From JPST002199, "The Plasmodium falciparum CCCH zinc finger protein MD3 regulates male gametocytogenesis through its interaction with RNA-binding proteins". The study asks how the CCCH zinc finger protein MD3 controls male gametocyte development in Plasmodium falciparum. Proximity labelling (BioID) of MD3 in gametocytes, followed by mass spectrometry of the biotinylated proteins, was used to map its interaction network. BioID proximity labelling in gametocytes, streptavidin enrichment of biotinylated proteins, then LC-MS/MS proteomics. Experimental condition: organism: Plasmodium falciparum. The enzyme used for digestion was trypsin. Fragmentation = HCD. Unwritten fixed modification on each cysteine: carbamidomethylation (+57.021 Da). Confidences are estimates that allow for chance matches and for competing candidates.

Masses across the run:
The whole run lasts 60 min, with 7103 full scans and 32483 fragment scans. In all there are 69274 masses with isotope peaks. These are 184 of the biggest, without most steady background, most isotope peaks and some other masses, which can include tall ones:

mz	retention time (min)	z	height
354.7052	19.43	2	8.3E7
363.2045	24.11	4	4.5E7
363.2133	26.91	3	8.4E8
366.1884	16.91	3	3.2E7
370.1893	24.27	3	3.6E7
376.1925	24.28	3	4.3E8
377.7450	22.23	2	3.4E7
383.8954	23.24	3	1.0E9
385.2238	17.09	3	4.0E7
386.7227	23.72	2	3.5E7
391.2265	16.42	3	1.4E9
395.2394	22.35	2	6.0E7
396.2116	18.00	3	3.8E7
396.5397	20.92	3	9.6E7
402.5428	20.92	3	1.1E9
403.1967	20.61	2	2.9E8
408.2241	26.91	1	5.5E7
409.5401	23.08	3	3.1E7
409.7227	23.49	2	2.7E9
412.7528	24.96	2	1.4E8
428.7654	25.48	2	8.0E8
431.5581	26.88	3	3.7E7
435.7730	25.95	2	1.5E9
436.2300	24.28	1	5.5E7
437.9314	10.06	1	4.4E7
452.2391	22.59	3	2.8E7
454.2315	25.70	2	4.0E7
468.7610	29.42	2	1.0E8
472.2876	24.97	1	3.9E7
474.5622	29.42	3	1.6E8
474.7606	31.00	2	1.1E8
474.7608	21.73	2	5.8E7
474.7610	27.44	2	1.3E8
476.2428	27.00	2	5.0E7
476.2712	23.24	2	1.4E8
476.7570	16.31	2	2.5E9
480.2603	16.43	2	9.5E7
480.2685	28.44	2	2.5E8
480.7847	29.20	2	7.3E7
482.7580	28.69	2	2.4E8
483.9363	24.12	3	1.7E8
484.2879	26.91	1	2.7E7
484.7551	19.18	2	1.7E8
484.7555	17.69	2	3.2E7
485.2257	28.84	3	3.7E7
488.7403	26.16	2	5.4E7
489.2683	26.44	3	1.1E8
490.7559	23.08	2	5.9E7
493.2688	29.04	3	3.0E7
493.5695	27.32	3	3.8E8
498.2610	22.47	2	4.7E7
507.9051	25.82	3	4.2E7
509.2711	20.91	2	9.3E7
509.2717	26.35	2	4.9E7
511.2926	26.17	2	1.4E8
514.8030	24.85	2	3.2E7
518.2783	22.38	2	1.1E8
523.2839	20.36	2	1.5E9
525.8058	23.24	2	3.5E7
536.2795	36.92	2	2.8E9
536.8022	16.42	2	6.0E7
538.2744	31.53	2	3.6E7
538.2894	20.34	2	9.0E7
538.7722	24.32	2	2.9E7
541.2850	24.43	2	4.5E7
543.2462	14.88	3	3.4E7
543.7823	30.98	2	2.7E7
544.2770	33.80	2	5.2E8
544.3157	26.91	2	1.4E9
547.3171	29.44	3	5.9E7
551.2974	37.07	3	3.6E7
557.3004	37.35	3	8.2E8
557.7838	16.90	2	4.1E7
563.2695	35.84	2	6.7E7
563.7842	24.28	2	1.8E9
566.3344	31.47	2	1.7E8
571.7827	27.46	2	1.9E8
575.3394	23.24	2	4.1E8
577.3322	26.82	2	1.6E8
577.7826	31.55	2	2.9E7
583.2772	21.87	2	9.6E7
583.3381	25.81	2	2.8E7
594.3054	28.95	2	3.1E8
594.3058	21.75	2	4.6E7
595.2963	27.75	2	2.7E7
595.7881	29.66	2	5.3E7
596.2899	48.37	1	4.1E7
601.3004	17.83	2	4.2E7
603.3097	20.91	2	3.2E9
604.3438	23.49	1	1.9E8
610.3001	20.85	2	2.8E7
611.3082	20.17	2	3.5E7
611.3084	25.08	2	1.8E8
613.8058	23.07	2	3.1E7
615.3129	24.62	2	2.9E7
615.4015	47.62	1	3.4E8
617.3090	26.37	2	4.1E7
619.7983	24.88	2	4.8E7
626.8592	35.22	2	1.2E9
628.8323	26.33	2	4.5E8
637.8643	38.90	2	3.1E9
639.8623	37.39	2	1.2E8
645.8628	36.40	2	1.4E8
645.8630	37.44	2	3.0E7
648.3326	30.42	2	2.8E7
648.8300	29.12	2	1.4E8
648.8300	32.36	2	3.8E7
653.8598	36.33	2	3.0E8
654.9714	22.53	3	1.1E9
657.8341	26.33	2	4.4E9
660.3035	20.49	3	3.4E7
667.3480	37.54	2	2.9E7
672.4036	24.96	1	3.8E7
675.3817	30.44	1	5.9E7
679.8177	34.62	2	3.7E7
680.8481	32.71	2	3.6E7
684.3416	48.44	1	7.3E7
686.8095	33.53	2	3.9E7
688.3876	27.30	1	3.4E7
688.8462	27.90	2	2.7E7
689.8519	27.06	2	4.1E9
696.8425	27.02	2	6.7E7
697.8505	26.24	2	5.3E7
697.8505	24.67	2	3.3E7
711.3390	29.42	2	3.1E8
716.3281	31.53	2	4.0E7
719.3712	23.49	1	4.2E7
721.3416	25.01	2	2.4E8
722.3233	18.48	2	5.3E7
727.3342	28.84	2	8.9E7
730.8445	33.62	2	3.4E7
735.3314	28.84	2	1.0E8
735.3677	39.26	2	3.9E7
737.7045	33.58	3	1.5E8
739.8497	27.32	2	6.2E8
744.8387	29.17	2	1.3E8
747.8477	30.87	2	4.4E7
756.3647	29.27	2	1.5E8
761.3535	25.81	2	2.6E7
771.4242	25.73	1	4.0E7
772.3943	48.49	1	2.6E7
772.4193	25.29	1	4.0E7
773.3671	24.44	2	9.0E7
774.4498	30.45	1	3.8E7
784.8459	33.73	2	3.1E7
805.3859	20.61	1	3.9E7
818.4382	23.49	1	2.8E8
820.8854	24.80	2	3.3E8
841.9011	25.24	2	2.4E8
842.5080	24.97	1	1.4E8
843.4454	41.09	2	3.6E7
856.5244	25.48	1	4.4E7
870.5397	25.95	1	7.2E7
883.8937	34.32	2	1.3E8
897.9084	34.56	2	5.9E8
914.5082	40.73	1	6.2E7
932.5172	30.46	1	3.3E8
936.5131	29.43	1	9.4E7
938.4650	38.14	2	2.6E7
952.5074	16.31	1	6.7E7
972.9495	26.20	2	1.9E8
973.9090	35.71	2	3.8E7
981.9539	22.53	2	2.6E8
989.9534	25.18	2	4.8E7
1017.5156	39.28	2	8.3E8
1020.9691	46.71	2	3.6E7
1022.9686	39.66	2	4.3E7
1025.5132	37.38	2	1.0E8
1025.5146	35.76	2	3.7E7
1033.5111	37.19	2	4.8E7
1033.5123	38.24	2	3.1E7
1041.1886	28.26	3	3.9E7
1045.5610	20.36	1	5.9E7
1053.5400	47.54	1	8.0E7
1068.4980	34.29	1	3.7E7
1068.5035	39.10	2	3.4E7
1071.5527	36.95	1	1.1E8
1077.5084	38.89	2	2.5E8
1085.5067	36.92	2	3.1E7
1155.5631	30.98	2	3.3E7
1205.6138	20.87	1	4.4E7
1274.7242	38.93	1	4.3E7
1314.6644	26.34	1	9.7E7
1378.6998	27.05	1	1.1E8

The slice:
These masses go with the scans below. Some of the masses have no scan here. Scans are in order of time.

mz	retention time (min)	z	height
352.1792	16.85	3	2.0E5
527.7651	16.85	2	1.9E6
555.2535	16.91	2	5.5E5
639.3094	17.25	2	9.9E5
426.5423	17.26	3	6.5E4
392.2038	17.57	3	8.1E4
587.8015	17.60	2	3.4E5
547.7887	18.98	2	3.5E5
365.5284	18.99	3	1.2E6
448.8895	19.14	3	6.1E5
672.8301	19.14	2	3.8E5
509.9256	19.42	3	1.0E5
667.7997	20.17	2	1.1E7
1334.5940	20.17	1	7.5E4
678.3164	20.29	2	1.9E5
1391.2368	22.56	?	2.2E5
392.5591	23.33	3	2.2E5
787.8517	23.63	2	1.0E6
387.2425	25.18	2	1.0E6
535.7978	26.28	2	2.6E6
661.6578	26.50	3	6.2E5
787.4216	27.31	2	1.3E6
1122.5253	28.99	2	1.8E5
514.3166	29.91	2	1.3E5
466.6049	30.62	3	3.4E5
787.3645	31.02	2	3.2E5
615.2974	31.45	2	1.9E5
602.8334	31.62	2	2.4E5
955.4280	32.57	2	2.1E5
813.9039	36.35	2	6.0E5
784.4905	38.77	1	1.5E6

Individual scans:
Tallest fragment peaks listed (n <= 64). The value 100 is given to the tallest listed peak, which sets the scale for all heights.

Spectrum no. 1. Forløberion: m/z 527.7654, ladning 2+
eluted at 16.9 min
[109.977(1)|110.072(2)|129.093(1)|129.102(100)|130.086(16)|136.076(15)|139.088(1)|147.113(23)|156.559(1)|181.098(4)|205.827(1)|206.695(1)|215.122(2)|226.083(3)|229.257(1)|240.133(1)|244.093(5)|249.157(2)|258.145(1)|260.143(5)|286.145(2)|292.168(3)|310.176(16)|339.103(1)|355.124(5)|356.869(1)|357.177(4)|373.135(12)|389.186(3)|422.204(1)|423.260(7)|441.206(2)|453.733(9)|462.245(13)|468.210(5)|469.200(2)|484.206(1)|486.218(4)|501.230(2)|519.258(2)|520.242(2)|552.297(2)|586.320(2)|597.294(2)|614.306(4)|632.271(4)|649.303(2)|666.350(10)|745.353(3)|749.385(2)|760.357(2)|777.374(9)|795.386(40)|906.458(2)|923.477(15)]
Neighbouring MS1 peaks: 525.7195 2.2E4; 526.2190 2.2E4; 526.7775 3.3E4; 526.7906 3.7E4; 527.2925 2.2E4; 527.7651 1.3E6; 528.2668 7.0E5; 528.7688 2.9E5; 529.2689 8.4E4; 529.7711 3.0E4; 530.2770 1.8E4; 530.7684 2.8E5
Candidates: {"MKENELYK": "almost certain"}
Ion assignments:
129.102 → y1-H2O+
130.086 → y1-NH3+
136.076 → Imm-Y
147.113 → y1+
226.083 → EN-H2O internal
240.133 → KE-H2O internal
244.093 → EN internal
258.145 → KE internal
260.143 → b2+
292.168 → y2-H2O+
310.176 → y2+
355.124 → ENE-H2O internal
357.177 → NEL internal
373.135 → ENE internal
389.186 → b3+
423.260 → y3+
453.733 → y7-NH3++
462.245 → y7++
486.218 → ENEL internal
501.230 → KENE internal
520.242 → NELY internal
552.297 → y4+
632.271 → b5+
666.350 → y5+
745.353 → b6+
777.374 → y6-H2O+
795.386 → y6+
906.458 → y7-NH3+
923.477 → y7+

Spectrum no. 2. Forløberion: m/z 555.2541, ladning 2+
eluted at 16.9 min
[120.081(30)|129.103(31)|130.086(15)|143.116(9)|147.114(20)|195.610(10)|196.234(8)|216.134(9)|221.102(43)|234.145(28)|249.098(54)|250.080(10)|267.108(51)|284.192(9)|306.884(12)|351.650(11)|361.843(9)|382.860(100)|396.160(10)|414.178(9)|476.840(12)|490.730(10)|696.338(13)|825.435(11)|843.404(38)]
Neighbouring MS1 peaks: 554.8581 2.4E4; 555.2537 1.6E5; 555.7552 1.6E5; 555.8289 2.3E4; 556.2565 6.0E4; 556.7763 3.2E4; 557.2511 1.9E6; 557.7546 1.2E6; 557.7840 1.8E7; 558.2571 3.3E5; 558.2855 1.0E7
Candidates: {"EHFNNSFSK": "almost certain"}
Ion assignments:
120.081 → Imm-F
129.103 → y1-H2O+
130.086 → y1-NH3+
147.114 → y1+
216.134 → y2-H2O+
234.145 → y2+
249.098 → b2-H2O+
267.108 → b2+
396.160 → b3-H2O+
414.178 → b3+
490.730 → y8++
696.338 → y6+
843.404 → y7+

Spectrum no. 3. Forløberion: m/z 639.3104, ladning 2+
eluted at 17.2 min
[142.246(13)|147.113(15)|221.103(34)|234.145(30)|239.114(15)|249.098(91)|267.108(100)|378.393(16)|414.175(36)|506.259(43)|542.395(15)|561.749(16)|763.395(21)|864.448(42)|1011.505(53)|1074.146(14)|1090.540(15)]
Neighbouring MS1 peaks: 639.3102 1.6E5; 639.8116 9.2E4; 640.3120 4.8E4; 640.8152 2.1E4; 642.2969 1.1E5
Candidates: {"EHFTSGISNASK": "almost certain"}
Ion assignments:
147.113 → y1+
234.145 → y2+
239.114 → a2+
249.098 → b2-H2O+
267.108 → b2+
414.175 → b3+
506.259 → y5+
763.395 → y8+
864.448 → y9+
1011.505 → y10+

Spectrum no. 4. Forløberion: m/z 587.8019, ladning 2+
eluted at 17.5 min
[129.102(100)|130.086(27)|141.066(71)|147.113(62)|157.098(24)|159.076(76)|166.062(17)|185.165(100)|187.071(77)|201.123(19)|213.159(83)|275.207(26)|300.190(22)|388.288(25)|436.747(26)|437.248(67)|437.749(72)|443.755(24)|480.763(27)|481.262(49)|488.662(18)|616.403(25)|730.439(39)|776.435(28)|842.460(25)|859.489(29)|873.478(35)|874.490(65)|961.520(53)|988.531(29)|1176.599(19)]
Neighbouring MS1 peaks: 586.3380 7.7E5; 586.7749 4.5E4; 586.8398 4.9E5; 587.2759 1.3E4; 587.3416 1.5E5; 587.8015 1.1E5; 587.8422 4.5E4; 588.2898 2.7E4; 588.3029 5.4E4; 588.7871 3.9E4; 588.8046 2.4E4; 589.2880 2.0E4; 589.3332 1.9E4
Candidates: {"GEEENLDIKK": "almost certain"}
Ion assignments:
129.102 → y1-H2O+
130.086 → y1-NH3+
147.113 → y1+
159.076 → a2+
187.071 → b2+
275.207 → y2+
300.190 → y5-NH3++
388.288 → y3+
616.403 → y5+
730.439 → y6+
842.460 → y7-NH3+
859.489 → y7+
988.531 → y8+

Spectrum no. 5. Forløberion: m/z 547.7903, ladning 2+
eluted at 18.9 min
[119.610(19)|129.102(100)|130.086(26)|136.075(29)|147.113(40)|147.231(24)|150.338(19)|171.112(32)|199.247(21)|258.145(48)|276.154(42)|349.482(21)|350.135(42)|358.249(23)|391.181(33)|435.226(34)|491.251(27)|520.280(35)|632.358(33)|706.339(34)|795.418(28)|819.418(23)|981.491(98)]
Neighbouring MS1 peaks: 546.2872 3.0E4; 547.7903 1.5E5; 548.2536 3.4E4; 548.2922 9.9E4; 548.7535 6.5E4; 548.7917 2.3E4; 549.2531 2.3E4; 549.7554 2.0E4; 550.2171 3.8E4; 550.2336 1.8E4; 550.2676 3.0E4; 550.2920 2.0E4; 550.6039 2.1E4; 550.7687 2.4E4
Candidates: {"IGEYLKDEK": "almost certain"}
Ion assignments:
129.102 → y1-H2O+
130.086 → y1-NH3+
136.075 → Imm-Y
147.113 → y1+
171.112 → b2+
258.145 → y2-H2O+
276.154 → y2+
350.135 → GEY internal
391.181 → y3+
491.251 → y8++
632.358 → y5+
795.418 → y6+
819.418 → b7+
981.491 → y8+

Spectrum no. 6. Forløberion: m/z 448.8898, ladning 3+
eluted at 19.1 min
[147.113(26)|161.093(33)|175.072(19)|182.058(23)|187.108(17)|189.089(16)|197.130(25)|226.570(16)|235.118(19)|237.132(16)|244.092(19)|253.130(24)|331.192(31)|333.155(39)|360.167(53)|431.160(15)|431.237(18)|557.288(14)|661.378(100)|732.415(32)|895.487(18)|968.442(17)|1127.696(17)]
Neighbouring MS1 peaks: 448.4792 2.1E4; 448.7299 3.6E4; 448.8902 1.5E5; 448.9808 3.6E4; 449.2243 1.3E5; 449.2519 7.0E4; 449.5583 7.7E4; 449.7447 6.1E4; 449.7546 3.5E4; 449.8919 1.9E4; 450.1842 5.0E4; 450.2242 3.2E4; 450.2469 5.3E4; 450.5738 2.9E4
Candidates: {"TSSSSYAPNFKR": "highly likely"}
Ion assignments:
161.093 → a2+
189.089 → b2+
331.192 → y5++
661.378 → y5+
732.415 → y6+
895.487 → y7+

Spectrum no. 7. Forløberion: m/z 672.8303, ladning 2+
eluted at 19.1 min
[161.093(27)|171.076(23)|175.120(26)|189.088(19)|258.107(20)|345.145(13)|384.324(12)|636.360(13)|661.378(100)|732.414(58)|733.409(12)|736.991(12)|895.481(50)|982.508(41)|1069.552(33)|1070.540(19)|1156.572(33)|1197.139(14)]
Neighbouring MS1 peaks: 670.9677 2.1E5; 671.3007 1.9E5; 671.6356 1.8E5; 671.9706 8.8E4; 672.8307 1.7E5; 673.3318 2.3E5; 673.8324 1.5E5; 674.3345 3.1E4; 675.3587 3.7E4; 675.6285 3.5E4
The same neutral mass as scan 6, in a different charge state and at about the same time. Shared peaks include that scan's b2+, y5+, y6+ and y7+.
Candidates: {"TSSSSYAPNFKR": "almost certain"}
Ion assignments:
161.093 → a2+
171.076 → b2-H2O+
175.120 → y1+
189.088 → b2+
258.107 → b3-H2O+
345.145 → b4-H2O+
661.378 → y5+
732.414 → y6+
895.481 → y7+
982.508 → y8+
1069.552 → y9+
1156.572 → y10+

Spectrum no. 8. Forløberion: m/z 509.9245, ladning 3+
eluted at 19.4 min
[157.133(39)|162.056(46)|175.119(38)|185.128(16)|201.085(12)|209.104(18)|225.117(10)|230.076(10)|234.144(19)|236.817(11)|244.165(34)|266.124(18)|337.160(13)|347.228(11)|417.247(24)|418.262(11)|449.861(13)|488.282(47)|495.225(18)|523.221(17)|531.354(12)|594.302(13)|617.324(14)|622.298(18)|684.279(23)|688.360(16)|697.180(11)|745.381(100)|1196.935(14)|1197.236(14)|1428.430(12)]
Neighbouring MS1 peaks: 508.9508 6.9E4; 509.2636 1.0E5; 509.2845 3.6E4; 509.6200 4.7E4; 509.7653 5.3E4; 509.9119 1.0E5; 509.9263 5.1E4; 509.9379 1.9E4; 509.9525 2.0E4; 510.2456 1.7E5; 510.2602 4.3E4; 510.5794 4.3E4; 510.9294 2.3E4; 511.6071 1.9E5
Candidates: no peptide assigned

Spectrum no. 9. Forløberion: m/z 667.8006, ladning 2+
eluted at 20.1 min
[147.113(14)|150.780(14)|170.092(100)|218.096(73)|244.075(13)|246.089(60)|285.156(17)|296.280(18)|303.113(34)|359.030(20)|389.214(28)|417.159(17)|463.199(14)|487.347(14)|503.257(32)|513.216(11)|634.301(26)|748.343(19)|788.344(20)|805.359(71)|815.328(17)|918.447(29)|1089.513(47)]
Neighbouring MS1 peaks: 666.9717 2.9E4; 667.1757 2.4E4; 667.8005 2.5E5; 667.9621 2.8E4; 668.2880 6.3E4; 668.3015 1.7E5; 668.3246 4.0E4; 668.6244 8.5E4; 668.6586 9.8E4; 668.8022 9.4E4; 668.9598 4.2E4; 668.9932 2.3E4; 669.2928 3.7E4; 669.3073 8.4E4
Candidates: {"NMGNLGNMNNQK": "almost certain"}
Ion assignments:
147.113 → y1+
218.096 → a2+
246.089 → b2+
285.156 → GNL internal
303.113 → b3+
389.214 → y3+
417.159 → b4+
503.257 → y4+
513.216 → b5-NH3+
634.301 → y5+
748.343 → y6+
788.344 → y7-NH3+
805.359 → y7+
815.328 → b8-NH3+
918.447 → y8+
1089.513 → y10+

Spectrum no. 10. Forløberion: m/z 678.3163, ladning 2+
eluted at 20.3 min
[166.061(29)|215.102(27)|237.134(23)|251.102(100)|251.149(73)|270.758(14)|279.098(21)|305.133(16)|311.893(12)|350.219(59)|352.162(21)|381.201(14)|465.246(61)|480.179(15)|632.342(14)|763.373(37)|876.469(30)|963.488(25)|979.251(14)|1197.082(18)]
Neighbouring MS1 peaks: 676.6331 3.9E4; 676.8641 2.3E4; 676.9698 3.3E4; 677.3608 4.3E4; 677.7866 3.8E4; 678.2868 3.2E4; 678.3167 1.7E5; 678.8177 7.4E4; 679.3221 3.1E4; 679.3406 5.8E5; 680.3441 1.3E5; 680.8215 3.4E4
Candidates: {"DYNSLMDQNKK": "almost certain"}
Ion assignments:
251.102 → a2+
279.098 → b2+
480.179 → b4+
632.342 → y5+
763.373 → y6+
876.469 → y7+
963.488 → y8+

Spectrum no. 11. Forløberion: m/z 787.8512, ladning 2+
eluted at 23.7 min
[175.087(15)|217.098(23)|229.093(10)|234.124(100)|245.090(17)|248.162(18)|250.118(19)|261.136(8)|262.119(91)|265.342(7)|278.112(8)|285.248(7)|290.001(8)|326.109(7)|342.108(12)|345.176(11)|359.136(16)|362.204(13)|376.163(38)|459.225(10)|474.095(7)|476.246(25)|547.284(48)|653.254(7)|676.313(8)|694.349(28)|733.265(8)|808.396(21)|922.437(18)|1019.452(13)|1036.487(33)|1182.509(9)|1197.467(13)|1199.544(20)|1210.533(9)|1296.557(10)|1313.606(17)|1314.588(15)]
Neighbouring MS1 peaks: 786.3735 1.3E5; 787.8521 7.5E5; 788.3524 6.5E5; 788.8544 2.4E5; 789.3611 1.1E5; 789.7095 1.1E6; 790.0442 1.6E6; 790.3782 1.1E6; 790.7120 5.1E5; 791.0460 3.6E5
Candidates: {"NFNYNNNFANNTK": "almost certain"}
Ion assignments:
229.093 → NN internal
234.124 → a2+
245.090 → b2-NH3+
248.162 → y2+
250.118 → NY-CO internal
262.119 → b2+
278.112 → NY internal
345.176 → y3-NH3+
359.136 → b3-NH3+
362.204 → y3+
376.163 → b3+
459.225 → y4-NH3+
476.246 → y4+
547.284 → y5+
694.349 → y6+
808.396 → y7+
922.437 → y8+
1019.452 → y9-NH3+
1036.487 → y9+
1182.509 → y10-NH3+
1199.544 → y10+
1296.557 → y11-NH3+

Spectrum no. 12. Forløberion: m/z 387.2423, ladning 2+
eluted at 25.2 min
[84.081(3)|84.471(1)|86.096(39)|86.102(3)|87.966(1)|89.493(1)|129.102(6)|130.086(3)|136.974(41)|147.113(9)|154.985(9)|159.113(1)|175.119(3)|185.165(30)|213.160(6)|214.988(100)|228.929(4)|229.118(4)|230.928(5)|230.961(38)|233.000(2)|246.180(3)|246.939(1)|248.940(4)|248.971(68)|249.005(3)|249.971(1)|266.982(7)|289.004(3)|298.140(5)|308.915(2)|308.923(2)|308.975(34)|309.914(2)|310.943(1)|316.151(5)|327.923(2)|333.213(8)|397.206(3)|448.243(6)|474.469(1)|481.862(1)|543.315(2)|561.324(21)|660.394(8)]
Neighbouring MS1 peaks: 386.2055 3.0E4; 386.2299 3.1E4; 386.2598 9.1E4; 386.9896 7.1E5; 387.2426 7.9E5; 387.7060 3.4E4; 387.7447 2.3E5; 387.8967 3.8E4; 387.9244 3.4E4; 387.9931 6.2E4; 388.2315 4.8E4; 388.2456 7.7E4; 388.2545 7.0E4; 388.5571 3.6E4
Candidates: {"LVLDSVK": "highly likely"}
Ion assignments:
84.081 → Imm-K-NH3
86.096 → Imm-L/I
129.102 → y1-H2O+
130.086 → y1-NH3+
147.113 → y1+
185.165 → a2+
213.160 → b2+
246.180 → y2+
298.140 → LDS-H2O internal
316.151 → LDS internal
333.213 → y3+
448.243 → y4+
543.315 → y5-H2O+
561.324 → y5+
660.394 → y6+

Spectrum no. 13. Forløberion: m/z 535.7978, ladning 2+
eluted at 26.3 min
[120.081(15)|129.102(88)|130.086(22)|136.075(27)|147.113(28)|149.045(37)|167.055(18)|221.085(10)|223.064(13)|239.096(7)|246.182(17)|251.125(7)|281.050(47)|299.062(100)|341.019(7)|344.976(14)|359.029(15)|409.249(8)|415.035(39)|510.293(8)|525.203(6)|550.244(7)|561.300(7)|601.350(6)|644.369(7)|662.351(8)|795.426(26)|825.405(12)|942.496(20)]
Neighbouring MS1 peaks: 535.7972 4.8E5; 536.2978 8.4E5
Candidates: {"KFGIDTYVK": "almost certain"}
Ion assignments:
120.081 → Imm-F
129.102 → y1-H2O+
130.086 → y1-NH3+
136.075 → Imm-Y
147.113 → y1+
246.182 → y2+
409.249 → y3+
510.293 → y4+
561.300 → b5+
662.351 → b6+
795.426 → y7+
825.405 → b7+
942.496 → y8+

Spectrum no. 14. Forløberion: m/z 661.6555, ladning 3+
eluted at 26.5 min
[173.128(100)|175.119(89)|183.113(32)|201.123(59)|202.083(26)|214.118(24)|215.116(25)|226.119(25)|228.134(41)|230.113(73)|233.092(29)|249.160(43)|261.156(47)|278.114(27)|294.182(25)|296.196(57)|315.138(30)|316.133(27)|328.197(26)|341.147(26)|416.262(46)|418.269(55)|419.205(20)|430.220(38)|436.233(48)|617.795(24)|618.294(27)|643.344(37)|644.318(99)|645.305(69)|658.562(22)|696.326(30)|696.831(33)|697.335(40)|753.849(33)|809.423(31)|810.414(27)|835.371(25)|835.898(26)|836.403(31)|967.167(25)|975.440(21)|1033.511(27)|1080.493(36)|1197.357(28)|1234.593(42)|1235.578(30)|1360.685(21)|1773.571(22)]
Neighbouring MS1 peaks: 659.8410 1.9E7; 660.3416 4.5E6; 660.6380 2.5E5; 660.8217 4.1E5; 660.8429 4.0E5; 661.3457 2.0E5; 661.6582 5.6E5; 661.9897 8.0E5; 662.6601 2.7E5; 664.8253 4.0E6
Candidates: {"LSLYNSANSSHINSSFNK": "almost certain"}
Ion assignments:
173.128 → a2+
183.113 → b2-H2O+
201.123 → b2+
261.156 → y2+
296.196 → b3-H2O+
617.795 → y11++
618.294 → y11++ iso1
644.318 → b12++
696.326 → y6+
696.831 → y13++
697.335 → y13++ iso1
753.849 → y14++
809.423 → y7+
835.371 → y15++
1033.511 → y9+
1234.593 → y11+

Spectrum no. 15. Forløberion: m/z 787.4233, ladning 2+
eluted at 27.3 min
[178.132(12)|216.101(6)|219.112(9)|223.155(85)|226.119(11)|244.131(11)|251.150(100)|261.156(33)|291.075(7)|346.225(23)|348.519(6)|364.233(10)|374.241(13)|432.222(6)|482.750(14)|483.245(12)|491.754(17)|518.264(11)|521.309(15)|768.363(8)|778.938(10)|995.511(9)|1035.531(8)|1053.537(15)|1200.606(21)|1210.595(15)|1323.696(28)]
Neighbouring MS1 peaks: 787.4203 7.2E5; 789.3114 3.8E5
Candidates: {"HLLNTSTNTAFLNK": "almost certain"}
Ion assignments:
219.112 → AF internal
223.155 → a2+
244.131 → y2-NH3+
251.150 → b2+
261.156 → y2+
346.225 → b3-H2O+
364.233 → b3+
374.241 → y3+
432.222 → b8-H2O++
482.750 → b9-H2O++
483.245 → b9-NH3++
491.754 → b9++
518.264 → b10-H2O++
521.309 → y4+
995.511 → y9+
1035.531 → b10-H2O+
1053.537 → b10+
1200.606 → b11+
1210.595 → y11+
1323.696 → y12+

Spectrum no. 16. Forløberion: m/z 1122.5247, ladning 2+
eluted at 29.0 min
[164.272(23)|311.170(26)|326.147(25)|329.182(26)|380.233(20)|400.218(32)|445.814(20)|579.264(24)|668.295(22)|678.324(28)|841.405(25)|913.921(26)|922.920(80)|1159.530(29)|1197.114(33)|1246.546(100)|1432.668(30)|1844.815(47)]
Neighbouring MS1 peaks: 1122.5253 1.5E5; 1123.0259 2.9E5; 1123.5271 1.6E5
Candidates: {"ITNAPGGNSSVSFGNYVDTESK": "highly likely"}
Ion assignments:
311.170 → b3-H2O+
326.147 → PGGN internal
329.182 → b3+
400.218 → b4+
579.264 → y5+
678.324 → y6+
841.405 → y7+
913.921 → y18-H2O++
922.920 → y18++
1159.530 → y10+
1246.546 → y11+
1432.668 → y13+
1844.815 → y18+

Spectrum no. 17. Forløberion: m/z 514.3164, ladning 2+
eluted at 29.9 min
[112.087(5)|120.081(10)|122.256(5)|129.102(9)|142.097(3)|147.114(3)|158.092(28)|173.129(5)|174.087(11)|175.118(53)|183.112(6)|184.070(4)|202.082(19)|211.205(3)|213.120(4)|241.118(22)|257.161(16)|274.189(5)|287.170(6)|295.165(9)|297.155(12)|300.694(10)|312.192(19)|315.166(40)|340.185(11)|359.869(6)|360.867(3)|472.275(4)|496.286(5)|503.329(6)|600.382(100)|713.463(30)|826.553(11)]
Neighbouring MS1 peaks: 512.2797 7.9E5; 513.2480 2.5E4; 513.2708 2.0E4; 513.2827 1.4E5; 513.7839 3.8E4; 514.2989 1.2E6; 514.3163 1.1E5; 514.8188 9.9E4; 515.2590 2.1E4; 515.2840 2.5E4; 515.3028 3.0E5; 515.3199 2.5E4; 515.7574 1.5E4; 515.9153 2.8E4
Candidates: {"NSLLPSLKR": "almost certain"}
Ion assignments:
112.087 → Imm-R-NH3
158.092 → y1-NH3+
174.087 → a2+
175.118 → y1+
184.070 → b2-H2O+
202.082 → b2+
287.170 → a3+
297.155 → b3-H2O+
300.694 → y5++
315.166 → b3+
503.329 → y4+
600.382 → y5+
713.463 → y6+
826.553 → y7+

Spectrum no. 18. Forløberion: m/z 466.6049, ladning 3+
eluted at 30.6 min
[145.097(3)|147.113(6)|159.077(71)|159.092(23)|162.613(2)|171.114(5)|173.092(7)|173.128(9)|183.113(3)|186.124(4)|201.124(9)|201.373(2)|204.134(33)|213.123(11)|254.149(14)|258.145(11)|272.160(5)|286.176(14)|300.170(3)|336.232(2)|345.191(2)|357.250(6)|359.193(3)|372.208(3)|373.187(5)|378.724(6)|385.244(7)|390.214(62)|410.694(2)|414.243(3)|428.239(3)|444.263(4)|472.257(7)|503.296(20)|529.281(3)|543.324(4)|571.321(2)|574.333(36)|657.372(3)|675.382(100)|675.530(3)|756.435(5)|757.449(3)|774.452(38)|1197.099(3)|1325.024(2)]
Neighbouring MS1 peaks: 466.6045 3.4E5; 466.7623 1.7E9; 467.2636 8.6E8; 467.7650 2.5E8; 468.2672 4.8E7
Candidates: no reliable match

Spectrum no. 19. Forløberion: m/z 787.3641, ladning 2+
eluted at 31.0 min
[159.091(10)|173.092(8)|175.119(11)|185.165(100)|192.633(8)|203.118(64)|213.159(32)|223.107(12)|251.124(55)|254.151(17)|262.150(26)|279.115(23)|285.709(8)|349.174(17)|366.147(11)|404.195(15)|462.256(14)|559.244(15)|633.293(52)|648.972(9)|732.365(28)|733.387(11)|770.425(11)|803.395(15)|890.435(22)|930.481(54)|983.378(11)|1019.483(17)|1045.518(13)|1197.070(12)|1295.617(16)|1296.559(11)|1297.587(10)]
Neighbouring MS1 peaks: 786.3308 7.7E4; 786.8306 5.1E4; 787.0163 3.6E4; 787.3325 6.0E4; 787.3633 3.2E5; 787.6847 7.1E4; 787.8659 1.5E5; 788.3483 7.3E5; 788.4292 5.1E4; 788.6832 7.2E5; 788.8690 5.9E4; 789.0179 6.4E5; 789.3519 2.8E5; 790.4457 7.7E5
Candidates: {"FMSYDPNGSIISDK": "highly likely"}
Ion assignments:
251.124 → a2+
279.115 → b2+
349.174 → y3+
366.147 → b3+
462.256 → y4+
930.481 → y9+
1045.518 → y10+
1295.617 → y12+

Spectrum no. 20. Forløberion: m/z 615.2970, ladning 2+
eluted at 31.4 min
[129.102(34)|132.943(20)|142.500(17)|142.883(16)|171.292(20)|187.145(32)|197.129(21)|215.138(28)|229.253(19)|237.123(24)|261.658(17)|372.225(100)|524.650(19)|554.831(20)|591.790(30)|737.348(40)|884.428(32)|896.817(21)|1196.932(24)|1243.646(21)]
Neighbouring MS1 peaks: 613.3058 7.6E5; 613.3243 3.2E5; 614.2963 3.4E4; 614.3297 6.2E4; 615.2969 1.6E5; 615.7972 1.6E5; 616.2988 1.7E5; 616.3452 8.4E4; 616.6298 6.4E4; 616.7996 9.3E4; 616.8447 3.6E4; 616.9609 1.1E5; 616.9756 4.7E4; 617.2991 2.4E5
Candidates: {"LTMFSYDPQK": "highly likely"}
Ion assignments:
129.102 → y1-H2O+
187.145 → a2+
197.129 → b2-H2O+
215.138 → b2+
372.225 → y3+
737.348 → y6+
884.428 → y7+

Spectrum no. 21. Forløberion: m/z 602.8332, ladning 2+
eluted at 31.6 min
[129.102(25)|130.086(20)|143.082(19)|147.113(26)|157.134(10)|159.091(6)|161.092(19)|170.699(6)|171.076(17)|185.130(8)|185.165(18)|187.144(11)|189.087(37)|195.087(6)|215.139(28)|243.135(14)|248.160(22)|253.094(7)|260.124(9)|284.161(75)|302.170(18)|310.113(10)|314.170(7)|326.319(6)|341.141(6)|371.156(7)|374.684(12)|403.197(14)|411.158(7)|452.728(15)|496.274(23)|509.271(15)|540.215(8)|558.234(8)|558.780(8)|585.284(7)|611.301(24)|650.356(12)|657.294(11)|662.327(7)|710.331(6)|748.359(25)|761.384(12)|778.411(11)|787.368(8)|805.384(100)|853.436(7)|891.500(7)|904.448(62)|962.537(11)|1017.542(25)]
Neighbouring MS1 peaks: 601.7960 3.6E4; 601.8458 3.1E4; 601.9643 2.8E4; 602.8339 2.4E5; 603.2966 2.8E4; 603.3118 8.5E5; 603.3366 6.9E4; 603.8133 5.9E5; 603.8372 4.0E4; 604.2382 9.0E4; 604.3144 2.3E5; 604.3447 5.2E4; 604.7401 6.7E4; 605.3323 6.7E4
Candidates: {"ELALQTSAMIK": "highly likely"}
Ion assignments:
129.102 → y1-H2O+
130.086 → y1-NH3+
147.113 → y1+
215.139 → a2+
243.135 → b2+
314.170 → b3+
650.356 → y6+
761.384 → y7-NH3+
778.411 → y7+
891.500 → y8+
962.537 → y9+

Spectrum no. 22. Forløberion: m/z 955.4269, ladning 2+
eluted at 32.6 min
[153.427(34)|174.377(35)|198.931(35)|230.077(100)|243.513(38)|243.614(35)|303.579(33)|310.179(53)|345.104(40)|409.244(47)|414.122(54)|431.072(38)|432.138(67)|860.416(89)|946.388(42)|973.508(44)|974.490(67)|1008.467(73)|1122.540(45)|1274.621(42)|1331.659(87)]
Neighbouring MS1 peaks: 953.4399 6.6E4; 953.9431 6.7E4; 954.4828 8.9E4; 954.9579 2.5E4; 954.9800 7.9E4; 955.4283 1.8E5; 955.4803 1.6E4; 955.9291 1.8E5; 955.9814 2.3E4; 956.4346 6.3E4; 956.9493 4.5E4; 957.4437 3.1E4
Candidates: {"NDDSFGDSVISNSYVYK": "almost certain"}
Ion assignments:
230.077 → b2+
310.179 → y2+
345.104 → b3+
409.244 → y3+
414.122 → b4-H2O+
432.138 → b4+
860.416 → y7+
973.508 → y8+
1274.621 → y11+
1331.659 → y12+

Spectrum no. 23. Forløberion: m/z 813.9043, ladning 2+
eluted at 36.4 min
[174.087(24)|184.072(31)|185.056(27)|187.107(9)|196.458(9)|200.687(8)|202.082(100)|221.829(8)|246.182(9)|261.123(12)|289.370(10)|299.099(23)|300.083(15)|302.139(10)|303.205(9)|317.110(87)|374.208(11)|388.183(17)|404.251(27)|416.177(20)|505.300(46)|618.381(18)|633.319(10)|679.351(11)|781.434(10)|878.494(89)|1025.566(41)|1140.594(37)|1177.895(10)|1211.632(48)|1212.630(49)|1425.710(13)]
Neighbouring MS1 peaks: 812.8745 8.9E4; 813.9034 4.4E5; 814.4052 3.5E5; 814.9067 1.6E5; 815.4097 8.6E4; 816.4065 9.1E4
Candidates: {"NSDVADFPYLTTGVK": "almost certain"}
Ion assignments:
174.087 → a2+
184.072 → b2-H2O+
185.056 → b2-NH3+
202.082 → b2+
246.182 → y2+
261.123 → PY internal
299.099 → b3-H2O+
300.083 → b3-NH3+
303.205 → y3+
317.110 → b3+
374.208 → PYL internal
388.183 → a4+
404.251 → y4+
416.177 → b4+
505.300 → y5+
618.381 → y6+
878.494 → y8+
1025.566 → y9+
1140.594 → y10+
1211.632 → y11+
1212.630 → y11+ iso1
1425.710 → y13+

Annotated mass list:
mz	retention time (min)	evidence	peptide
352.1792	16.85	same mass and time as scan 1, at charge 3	MKENELYK
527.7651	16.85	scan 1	MKENELYK
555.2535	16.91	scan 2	EHFNNSFSK
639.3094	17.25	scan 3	EHFTSGISNASK
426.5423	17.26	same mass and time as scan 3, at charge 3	EHFTSGISNASK
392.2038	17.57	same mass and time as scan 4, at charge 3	GEEENLDIKK
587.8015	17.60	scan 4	GEEENLDIKK
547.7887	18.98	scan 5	IGEYLKDEK
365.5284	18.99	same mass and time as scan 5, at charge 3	IGEYLKDEK
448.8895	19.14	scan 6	TSSSSYAPNFKR
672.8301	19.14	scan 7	TSSSSYAPNFKR
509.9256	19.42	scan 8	unlabelled
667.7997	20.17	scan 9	NMGNLGNMNNQK
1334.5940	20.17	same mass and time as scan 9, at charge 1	NMGNLGNMNNQK
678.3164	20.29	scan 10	DYNSLMDQNKK
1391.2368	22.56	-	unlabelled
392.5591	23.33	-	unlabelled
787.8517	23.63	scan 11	NFNYNNNFANNTK
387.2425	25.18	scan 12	LVLDSVK
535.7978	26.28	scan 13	KFGIDTYVK
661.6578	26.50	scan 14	LSLYNSANSSHINSSFNK
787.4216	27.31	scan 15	HLLNTSTNTAFLNK
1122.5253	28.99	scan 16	ITNAPGGNSSVSFGNYVDTESK
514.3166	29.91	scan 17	NSLLPSLKR
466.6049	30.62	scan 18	unlabelled
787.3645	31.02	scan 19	FMSYDPNGSIISDK
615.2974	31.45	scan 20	LTMFSYDPQK
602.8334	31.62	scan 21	ELALQTSAMIK
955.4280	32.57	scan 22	NDDSFGDSVISNSYVYK
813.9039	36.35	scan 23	NSDVADFPYLTTGVK
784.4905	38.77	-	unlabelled